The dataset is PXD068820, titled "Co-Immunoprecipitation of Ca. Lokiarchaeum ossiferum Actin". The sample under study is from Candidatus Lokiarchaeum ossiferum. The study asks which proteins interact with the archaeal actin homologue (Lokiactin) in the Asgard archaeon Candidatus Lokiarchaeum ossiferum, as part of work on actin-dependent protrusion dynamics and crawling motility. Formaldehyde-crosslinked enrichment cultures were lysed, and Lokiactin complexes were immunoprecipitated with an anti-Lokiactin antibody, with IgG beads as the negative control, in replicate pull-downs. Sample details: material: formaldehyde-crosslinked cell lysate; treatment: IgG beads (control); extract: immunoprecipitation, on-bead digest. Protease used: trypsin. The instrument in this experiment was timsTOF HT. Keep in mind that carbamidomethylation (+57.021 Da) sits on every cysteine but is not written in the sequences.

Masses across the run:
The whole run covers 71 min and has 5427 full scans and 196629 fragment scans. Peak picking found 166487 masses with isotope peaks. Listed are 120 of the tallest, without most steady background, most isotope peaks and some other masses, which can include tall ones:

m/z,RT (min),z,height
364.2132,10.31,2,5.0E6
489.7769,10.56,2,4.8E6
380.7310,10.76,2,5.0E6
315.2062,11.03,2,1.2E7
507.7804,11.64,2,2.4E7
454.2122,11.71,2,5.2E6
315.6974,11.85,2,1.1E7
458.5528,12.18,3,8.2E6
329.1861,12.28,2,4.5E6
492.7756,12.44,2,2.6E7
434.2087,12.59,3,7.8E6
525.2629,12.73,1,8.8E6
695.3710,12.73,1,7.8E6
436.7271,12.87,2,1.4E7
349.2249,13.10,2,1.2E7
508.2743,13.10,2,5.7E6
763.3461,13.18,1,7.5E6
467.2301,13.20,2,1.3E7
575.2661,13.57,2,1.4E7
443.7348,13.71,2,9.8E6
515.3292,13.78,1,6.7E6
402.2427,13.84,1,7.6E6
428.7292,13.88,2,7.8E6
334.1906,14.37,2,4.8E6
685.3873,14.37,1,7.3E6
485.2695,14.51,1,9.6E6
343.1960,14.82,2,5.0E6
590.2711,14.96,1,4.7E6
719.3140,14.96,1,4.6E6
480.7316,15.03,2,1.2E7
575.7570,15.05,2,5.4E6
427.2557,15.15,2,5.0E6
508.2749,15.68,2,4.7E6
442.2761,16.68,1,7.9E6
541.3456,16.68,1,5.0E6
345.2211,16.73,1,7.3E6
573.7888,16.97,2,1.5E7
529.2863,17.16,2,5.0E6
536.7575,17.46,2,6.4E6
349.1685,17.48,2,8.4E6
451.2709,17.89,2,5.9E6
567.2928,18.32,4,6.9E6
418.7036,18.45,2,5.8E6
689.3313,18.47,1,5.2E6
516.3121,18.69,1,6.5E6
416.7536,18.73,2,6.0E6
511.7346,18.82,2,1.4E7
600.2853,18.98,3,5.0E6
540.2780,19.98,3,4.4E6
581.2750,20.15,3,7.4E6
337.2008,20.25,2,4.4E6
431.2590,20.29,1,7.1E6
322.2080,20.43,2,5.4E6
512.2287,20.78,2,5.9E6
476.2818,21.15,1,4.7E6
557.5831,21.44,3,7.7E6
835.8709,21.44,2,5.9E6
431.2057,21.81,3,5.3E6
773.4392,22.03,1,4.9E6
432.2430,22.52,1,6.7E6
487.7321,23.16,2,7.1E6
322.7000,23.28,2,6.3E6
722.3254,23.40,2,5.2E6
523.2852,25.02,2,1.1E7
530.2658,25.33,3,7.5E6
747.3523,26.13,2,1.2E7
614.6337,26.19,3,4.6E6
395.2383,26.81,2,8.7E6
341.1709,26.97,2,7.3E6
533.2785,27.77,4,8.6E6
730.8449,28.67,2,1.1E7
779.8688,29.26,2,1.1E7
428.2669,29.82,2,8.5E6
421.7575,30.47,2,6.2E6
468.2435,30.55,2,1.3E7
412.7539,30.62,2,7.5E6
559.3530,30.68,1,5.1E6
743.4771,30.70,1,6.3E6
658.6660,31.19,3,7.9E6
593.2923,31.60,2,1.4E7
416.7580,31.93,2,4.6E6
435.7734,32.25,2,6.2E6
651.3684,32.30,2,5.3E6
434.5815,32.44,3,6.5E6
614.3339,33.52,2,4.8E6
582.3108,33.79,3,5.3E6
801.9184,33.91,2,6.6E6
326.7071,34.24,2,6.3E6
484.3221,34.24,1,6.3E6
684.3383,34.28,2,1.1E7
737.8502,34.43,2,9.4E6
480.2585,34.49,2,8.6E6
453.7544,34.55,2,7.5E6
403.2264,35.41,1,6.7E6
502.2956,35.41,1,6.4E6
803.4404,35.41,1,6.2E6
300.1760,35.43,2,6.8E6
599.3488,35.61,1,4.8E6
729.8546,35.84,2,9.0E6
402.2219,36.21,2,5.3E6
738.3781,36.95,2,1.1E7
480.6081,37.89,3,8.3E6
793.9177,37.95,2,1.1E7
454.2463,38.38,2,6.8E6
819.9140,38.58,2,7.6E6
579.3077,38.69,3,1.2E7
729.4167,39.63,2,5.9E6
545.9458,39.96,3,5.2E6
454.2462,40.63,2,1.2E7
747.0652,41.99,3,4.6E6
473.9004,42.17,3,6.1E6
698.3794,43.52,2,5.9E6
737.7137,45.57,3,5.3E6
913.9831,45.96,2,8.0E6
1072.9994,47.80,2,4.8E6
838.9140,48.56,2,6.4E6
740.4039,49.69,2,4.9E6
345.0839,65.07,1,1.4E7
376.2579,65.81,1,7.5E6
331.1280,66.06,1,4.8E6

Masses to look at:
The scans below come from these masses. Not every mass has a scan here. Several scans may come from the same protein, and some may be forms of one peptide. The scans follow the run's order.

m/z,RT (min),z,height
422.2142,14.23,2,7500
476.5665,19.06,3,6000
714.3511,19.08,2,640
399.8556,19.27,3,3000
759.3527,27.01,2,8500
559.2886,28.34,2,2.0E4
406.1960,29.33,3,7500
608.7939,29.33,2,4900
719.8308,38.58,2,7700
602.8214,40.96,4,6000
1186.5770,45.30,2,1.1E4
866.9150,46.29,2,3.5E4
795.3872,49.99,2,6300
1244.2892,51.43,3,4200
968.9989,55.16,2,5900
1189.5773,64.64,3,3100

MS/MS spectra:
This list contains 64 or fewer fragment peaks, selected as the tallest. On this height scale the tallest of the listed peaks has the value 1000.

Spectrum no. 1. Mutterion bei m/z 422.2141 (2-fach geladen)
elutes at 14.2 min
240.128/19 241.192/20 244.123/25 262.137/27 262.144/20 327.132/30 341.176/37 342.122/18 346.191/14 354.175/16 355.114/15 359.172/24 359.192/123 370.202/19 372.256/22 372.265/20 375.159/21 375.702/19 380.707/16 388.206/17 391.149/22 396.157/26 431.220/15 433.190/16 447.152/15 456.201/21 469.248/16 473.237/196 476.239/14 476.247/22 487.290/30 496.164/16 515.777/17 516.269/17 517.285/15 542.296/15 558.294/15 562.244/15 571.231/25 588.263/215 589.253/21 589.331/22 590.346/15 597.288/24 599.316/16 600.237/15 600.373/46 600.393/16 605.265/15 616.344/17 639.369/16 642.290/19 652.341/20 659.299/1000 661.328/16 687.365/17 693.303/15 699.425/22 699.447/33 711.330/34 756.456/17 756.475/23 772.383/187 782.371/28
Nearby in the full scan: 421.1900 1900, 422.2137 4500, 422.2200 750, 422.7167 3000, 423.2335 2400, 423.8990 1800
Matched peaks: y2 at 262.14, y3 at 359.19, y4 at 473.24, y5 at 588.26, y6 at 659.30, y7 at 772.38, y5-NH3 at 571.23, internal-DNP at 327.13
Best candidate: ALADNPDK - firm, 99%
Protein: Vitamin B12 import ATP-binding protein BtuD (NEF87_000119, A0ABY6HMN1)

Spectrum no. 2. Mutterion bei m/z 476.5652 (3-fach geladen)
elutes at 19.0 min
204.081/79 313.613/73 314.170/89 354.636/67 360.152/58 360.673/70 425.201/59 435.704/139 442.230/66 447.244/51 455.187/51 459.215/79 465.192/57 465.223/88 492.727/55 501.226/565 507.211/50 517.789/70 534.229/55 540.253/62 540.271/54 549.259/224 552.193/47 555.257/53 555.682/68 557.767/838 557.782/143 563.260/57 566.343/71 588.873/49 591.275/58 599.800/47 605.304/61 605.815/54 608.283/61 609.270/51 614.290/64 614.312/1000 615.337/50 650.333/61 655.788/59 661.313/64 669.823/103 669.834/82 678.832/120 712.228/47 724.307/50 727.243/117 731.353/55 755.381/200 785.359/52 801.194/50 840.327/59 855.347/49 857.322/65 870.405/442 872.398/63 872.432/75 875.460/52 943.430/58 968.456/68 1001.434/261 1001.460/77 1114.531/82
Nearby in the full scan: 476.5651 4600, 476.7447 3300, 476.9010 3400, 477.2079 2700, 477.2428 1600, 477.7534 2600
Matched peaks: y6 at 755.38, y7 at 870.41, y7++ at 435.70, y8 at 1001.43, y8++ at 501.23, y9 at 1114.53, y9++ at 557.77, y10++ at 614.31, y11++ at 678.83, b3 at 314.17, y9-NH3++ at 549.26, y10-H2O++ at 605.30, y11-H2O++ at 669.82
Best candidate: AEILMDNDNHKK - firm, 99%
Protein: Tetratricopeptide repeat protein (NEF87_004616, A0ABY6I0I9)

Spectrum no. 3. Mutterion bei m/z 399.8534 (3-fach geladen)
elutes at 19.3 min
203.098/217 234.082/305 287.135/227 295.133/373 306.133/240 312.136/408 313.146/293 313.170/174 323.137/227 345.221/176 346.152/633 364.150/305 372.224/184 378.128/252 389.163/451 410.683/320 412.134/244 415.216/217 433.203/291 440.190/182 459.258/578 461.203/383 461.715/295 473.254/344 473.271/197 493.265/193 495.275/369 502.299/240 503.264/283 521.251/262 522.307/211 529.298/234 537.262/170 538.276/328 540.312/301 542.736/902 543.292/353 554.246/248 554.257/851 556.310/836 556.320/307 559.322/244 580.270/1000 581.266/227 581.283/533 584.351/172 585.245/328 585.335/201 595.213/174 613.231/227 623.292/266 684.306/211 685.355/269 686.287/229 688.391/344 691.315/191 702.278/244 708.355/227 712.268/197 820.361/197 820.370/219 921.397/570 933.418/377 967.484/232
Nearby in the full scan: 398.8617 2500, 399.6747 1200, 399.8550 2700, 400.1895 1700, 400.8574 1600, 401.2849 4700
Matched peaks: y4 at 554.26, y5 at 691.32, y6 at 820.36, y6++ at 410.68, y7 at 921.40, y7++ at 461.20, y8++ at 542.74
Best candidate: IYTEHDYTR - good, 95%
Protein: Uncharacterized protein (NEF87_004634, A0ABY6I0K2)

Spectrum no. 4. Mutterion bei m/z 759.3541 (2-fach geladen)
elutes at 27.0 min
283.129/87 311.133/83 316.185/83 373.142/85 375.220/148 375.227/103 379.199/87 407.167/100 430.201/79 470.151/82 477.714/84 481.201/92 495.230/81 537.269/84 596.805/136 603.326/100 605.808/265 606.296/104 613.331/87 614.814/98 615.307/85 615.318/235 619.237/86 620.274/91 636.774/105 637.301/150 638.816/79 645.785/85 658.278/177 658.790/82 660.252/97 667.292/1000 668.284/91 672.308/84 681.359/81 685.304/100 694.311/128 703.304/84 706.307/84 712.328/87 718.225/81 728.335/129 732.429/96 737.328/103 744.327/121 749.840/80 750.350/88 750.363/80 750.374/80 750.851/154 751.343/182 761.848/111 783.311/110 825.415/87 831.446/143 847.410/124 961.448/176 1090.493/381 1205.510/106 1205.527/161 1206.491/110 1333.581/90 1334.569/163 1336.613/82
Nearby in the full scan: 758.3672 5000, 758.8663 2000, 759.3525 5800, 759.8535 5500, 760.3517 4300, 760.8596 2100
Matched peaks: y3 at 375.23, y5 at 603.33, y7 at 847.41, y8 at 961.45, y9 at 1090.49, y10 at 1205.51, y11 at 1333.58, y11++ at 667.29, y11-H2O++ at 658.28, y11-NH3++ at 658.79, b7-NH3 at 783.31, p-H2O++ at 750.35, p-NH3++ at 750.85
Best candidate: LAQDENEDDIEVK - firm, 99%
Protein: Vitamin B12 import ATP-binding protein BtuD (NEF87_000119, A0ABY6HMN1)

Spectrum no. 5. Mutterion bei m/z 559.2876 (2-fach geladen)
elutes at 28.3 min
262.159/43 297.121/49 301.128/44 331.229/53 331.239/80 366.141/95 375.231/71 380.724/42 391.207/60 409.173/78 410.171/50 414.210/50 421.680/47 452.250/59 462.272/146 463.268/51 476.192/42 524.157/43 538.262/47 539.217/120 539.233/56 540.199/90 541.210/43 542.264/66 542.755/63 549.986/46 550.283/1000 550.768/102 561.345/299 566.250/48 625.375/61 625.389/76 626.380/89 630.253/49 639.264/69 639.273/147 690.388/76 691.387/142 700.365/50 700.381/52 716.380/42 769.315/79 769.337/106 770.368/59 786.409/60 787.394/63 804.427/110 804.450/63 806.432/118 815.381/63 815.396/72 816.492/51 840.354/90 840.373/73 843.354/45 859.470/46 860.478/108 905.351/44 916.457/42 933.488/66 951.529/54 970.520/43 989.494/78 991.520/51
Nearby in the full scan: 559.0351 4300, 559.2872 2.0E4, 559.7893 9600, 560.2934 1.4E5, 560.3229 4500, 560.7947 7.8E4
Matched peaks: y3 at 331.23, y4 at 462.27, y5 at 561.35, y6 at 690.39, y7 at 804.43, y9 at 989.49, y7-H2O at 786.41, y7-NH3 at 787.39, b3-NH3 at 297.12, b4-H2O at 410.17, b5-H2O at 539.22, b5-NH3 at 540.20, b6-NH3 at 639.27, b7-H2O at 769.34, b8-H2O at 840.37, p-H2O++ at 550.28, p-NH3++ at 550.77
Best candidate: QGQNEVMALK - firm, 99%
Protein: Vitamin B12 import ATP-binding protein BtuD (NEF87_000119, A0ABY6HMN1)

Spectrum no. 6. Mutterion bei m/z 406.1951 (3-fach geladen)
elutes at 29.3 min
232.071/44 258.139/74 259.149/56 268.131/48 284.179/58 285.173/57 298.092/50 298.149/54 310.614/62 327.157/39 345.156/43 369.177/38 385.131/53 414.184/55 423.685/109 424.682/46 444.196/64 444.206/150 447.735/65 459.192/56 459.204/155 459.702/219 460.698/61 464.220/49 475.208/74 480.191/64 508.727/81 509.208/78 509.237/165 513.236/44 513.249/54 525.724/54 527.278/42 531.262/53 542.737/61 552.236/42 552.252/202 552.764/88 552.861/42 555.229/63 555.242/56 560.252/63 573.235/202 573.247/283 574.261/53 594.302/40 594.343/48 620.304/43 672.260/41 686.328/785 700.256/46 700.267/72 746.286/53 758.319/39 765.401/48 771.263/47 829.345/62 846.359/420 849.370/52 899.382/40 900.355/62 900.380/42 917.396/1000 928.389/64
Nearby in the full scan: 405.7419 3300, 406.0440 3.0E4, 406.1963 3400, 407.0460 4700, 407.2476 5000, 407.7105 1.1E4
Matched peaks: y3 at 444.21, y4 at 573.25, y5 at 686.33, y6 at 846.36, y6++ at 423.69, y7 at 917.40, y7++ at 459.20, y9++ at 552.25, b5 at 531.26, y4-H2O at 555.23, y6-NH3 at 829.35, y7-H2O at 899.38, y7-NH3 at 900.38, b5-H2O at 513.25
Best candidate: ISVACLECHK - firm, 99%
Protein: Vitamin B12 import ATP-binding protein BtuD (NEF87_000119, A0ABY6HMN1)

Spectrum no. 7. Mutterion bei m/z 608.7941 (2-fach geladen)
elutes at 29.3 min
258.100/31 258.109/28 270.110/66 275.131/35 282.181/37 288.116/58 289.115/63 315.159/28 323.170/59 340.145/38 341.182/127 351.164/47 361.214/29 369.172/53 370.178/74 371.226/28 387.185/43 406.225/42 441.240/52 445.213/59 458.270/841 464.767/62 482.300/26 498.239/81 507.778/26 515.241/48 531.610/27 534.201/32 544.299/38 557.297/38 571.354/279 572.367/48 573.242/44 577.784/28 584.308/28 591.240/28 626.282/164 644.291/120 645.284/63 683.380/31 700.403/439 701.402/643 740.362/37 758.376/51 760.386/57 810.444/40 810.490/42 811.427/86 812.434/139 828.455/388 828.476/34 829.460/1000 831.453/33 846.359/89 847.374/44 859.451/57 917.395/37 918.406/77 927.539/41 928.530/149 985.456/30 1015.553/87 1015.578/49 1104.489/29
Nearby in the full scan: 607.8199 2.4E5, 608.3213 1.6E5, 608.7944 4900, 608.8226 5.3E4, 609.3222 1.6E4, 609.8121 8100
The same neutral mass as scan 6, at another charge and at about the same time. Shared peaks include scan 6's y4, y6 and y7.
Matched peaks: y4 at 573.24, y6 at 846.36, y7 at 917.40, b4 at 371.23, b3-H2O at 282.18
Best candidate: ISVACLECHK - good, 90%
Protein: Vitamin B12 import ATP-binding protein BtuD (NEF87_000119, A0ABY6HMN1)

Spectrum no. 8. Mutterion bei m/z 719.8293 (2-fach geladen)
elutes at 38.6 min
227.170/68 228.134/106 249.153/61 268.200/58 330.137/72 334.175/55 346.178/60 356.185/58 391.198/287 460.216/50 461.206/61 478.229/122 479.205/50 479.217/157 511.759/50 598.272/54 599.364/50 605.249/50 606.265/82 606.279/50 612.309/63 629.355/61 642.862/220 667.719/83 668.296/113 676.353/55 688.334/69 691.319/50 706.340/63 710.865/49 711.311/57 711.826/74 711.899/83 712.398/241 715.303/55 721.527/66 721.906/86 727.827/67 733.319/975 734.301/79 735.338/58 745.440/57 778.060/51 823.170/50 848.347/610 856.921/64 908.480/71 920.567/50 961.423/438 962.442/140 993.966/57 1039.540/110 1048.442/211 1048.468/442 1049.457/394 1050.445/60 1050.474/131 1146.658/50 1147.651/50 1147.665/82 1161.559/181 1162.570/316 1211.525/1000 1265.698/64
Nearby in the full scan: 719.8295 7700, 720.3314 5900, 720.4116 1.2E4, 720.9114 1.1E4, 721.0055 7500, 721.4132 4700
Matched peaks: y6 at 733.32, y7 at 848.35, y8 at 961.42, y9 at 1048.47, y10 at 1211.53, y10++ at 606.27, b2 at 228.13, b3 at 391.20, b4 at 478.23, b6 at 706.34, y6-H2O at 715.30, b4-H2O at 460.22, b4-NH3 at 461.21, b6-H2O at 688.33, p-NH3++ at 711.31, internal-YSLD at 479.22
Best candidate: NIYSLDPNEDMK - good, 90%
Protein: Tetratricopeptide repeat protein (NEF87_004616, A0ABY6I0I9)

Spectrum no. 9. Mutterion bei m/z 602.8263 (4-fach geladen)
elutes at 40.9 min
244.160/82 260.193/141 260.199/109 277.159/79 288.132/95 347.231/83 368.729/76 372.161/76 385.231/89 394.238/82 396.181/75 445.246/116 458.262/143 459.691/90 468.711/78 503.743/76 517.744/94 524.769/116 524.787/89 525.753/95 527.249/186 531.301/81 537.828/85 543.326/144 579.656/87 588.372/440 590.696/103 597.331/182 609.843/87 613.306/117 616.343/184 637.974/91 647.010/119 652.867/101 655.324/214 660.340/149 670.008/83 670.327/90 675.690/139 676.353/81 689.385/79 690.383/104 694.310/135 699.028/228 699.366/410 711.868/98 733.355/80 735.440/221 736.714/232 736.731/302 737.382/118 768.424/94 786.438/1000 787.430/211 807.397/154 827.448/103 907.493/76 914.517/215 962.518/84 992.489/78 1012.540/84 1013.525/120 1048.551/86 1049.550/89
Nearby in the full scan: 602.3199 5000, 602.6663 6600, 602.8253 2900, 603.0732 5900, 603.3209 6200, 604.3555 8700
Matched peaks: y2 at 260.20, y6 at 689.39, y7 at 786.44, y8 at 914.52, y9++ at 531.30, y12++ at 652.87, y18++ at 1012.54, y19+++ at 699.03, y20+++ at 736.73, y7-H2O at 768.42, internal-PSVQD at 527.25, internal-PSGVFK at 616.34, y19+++ isotope at 699.37
Best candidate: SIIASFHNHPSGVFKPSVQDLK - good, 90%
Protein: JAB domain-containing protein (NEF87_001365, A0ABY6HNU6)

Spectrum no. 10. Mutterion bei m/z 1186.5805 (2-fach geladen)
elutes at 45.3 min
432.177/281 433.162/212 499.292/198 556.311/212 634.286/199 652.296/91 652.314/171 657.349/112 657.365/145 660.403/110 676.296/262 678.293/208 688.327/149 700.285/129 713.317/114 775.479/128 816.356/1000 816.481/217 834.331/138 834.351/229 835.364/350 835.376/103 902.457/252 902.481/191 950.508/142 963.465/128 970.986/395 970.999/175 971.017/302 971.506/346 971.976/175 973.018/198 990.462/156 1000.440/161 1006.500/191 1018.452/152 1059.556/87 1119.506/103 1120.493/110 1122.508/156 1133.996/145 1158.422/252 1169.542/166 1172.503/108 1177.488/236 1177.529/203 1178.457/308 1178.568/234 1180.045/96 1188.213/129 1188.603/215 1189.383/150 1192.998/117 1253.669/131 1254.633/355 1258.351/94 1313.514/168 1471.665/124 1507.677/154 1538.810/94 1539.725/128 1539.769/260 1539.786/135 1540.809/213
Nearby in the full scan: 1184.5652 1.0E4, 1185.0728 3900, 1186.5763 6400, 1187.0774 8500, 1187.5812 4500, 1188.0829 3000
Matched peaks: y5 at 499.29, y7 at 657.35, y13 at 1253.67, y16 at 1538.81, y20++ at 970.99, y21++ at 1006.50, b5 at 432.18, b7 at 676.30, b9 at 834.35, b11 at 1018.45, b12 at 1119.51, b16 at 1471.67, b9-H2O at 816.36, b11-H2O at 1000.44, a11 at 990.46
Best candidate: SEGSAPFSAPSTPSPAPFSAPSAPK - good, 90%
Protein: GTP-binding protein (NEF87_003621, A0ABY6HUZ5)

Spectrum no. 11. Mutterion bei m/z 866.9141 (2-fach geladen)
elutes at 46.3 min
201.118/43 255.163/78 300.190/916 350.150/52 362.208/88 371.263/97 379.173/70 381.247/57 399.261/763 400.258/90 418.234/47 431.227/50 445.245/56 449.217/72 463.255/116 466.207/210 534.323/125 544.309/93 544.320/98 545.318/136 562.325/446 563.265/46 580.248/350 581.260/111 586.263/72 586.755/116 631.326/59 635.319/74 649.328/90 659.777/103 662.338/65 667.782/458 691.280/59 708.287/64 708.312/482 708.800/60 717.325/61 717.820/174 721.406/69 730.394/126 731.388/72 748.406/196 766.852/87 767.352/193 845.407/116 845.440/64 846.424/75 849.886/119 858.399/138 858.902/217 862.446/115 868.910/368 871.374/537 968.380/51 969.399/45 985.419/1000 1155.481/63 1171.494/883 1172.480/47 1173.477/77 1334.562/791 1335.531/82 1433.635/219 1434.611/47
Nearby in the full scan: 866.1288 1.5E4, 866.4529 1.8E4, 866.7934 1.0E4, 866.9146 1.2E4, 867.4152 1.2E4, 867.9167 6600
Matched peaks: nothing assigned
Best candidate: none found

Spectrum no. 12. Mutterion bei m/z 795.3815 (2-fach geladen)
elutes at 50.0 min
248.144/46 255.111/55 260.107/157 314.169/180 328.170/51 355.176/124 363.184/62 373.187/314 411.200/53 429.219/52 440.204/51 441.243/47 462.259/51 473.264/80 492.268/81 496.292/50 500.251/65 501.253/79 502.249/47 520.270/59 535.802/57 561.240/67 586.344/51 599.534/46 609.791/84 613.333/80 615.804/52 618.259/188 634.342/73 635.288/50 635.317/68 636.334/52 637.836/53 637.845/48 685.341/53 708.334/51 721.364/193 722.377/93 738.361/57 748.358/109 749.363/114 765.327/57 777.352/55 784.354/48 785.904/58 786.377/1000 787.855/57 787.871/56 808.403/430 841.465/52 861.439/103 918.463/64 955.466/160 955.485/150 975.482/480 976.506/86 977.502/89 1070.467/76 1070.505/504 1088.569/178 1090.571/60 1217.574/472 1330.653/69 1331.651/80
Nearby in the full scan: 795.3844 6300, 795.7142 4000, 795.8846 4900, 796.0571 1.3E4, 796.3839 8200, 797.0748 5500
Matched peaks: y3 at 363.18, y4 at 462.26, y6 at 634.34, y7 at 721.36, y8 at 808.40, y9 at 955.47, y10 at 1070.51, y11 at 1217.57, y12 at 1330.65, b2 at 260.11, b3 at 373.19, b5 at 635.29, b3-H2O at 355.18, b4-H2O at 502.25, b5-NH3 at 618.26, b6-NH3 at 765.33, p-H2O++ at 786.38, y12 isotope at 1331.65
Best candidate: QMIFDFSSTAVESK - firm, 99%
Protein: JAB domain-containing protein (NEF87_001365, A0ABY6HNU6)

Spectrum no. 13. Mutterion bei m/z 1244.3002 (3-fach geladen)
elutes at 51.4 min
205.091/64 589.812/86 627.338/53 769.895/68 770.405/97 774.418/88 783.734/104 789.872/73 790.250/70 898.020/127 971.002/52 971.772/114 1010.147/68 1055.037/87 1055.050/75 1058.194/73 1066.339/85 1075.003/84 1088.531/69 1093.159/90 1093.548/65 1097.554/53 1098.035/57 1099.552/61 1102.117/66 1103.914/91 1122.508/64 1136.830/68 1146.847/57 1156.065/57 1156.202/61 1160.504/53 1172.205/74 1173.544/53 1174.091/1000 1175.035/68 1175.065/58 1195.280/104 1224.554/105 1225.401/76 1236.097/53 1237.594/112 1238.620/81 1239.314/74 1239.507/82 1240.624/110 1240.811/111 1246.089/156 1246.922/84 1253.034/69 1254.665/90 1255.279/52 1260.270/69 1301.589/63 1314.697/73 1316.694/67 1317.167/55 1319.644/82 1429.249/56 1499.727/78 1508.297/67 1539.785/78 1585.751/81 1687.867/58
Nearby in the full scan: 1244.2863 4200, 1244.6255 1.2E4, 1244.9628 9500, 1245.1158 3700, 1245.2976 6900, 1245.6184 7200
Matched peaks: y13++ at 627.34, y16++ at 769.90, y20++ at 971.00, y22++ at 1055.04, y27++ at 1316.69, y29++ at 1429.25, y31++ at 1508.30, b11 at 1099.55, b12-H2O++ at 589.81, b22-NH3++ at 1088.53, p-NH3+++ at 1238.62
Best candidate: SESPAPFSAPKPVEPTPAPFSAPSTPSPAPFSAPSAPK - tentative, 60%
Protein: GTP-binding protein (NEF87_003621, A0ABY6HUZ5), if the peptide is right

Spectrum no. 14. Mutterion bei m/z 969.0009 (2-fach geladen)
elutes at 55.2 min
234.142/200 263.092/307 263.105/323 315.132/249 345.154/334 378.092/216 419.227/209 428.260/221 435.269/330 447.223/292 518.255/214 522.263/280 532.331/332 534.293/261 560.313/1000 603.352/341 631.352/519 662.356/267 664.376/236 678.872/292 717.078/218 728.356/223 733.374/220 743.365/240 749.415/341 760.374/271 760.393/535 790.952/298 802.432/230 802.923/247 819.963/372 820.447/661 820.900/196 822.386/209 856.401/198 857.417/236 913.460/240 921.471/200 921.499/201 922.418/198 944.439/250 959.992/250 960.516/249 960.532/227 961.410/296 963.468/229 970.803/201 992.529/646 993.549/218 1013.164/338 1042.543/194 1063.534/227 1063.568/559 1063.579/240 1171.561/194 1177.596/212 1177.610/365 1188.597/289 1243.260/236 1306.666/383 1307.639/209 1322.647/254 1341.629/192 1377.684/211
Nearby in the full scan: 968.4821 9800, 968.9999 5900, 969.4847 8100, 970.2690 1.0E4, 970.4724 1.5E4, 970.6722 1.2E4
Matched peaks: y2 at 234.14, y7 at 749.42, y8 at 820.45, y9 at 921.50, y10 at 992.53, y11 at 1063.57, y12 at 1177.61, y13 at 1306.67, y14 at 1377.68, y16++ at 802.43, b2 at 263.11, b4 at 447.22, b5 at 560.31, b6 at 631.35, b7 at 760.39, b12 at 1188.60, b8-NH3 at 857.42, b12-NH3 at 1171.56, a6 at 603.35, p-H2O++ at 959.99, internal-AEN at 315.13
Best candidate: FDALLAENAATASDILSSK - firm, 99%
Protein: PUA domain-containing protein (NEF87_004129, A0ABY6HWE2)

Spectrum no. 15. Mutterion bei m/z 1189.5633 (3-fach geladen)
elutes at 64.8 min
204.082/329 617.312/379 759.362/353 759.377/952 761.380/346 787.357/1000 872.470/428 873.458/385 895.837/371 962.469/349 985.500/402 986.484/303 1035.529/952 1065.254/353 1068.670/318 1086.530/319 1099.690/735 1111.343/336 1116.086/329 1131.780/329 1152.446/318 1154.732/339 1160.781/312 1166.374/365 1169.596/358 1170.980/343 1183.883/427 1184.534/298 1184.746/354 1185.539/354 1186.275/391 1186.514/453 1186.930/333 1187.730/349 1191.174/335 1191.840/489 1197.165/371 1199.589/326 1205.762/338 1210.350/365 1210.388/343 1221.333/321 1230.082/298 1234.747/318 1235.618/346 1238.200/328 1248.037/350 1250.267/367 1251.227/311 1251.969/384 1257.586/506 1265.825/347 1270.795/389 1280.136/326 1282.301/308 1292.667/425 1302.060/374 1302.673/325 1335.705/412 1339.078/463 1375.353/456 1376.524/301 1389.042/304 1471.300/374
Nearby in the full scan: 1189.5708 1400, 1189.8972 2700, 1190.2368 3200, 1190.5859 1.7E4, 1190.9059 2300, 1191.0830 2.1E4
Matched peaks: y6 at 759.38, y7 at 872.47, y8 at 1035.53, y19++ at 1184.53, b7 at 787.36, b9 at 985.50, b11 at 1199.59, p-NH3+++ at 1183.88
Best candidate: TPEVTCVVVDVSQDDPEVQFTWYINNEQVR - tentative, 60%

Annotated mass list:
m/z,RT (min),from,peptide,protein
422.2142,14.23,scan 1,ALADNPDK,Vitamin B12 import ATP-binding protein BtuD (A0ABY6HMN1)
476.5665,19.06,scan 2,AEILMDNDNHKK,Tetratricopeptide repeat protein (A0ABY6I0I9)
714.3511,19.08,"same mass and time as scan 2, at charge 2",AEILMDNDNHKK,Tetratricopeptide repeat protein (A0ABY6I0I9)
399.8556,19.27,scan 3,IYTEHDYTR,Uncharacterized protein (A0ABY6I0K2)
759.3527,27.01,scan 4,LAQDENEDDIEVK,Vitamin B12 import ATP-binding protein BtuD (A0ABY6HMN1)
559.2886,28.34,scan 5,QGQNEVMALK,Vitamin B12 import ATP-binding protein BtuD (A0ABY6HMN1)
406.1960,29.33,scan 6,ISVACLECHK,Vitamin B12 import ATP-binding protein BtuD (A0ABY6HMN1)
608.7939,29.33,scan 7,ISVACLECHK,Vitamin B12 import ATP-binding protein BtuD (A0ABY6HMN1)
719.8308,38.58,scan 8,NIYSLDPNEDMK,Tetratricopeptide repeat protein (A0ABY6I0I9)
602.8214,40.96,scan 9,SIIASFHNHPSGVFKPSVQDLK,JAB domain-containing protein (A0ABY6HNU6)
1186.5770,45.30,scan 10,SEGSAPFSAPSTPSPAPFSAPSAPK,GTP-binding protein (A0ABY6HUZ5)
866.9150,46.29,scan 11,unknown,-
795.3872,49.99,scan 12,QMIFDFSSTAVESK,JAB domain-containing protein (A0ABY6HNU6)
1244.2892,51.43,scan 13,SESPAPFSAPKPVEPTPAPFSAPSTPSPAPFSAPSAPK (uncertain),"GTP-binding protein (A0ABY6HUZ5), if the peptide is right"
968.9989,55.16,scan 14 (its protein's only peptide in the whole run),FDALLAENAATASDILSSK,PUA domain-containing protein (A0ABY6HWE2) (rests on one peptide)
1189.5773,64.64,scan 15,TPEVTCVVVDVSQDDPEVQFTWYINNEQVR (uncertain),-

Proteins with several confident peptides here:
- Scans 1, 4, 5, 6 and 7: 4 peptides of Vitamin B12 import ATP-binding protein BtuD (NEF87_000119, A0ABY6HMN1). These scans cover residues 29-38, 203-210, 243-255 and 319-328 of its 347 residues.
- Scans 2 and 8: 2 peptides of Tetratricopeptide repeat protein (NEF87_004616, A0ABY6I0I9). These scans cover residues 18-29 and 388-399 of its 441 residues.
- Scans 9 and 12: 2 peptides of JAB domain-containing protein (NEF87_001365, A0ABY6HNU6). These scans cover residues 9-22 and 160-181 of its 216 residues.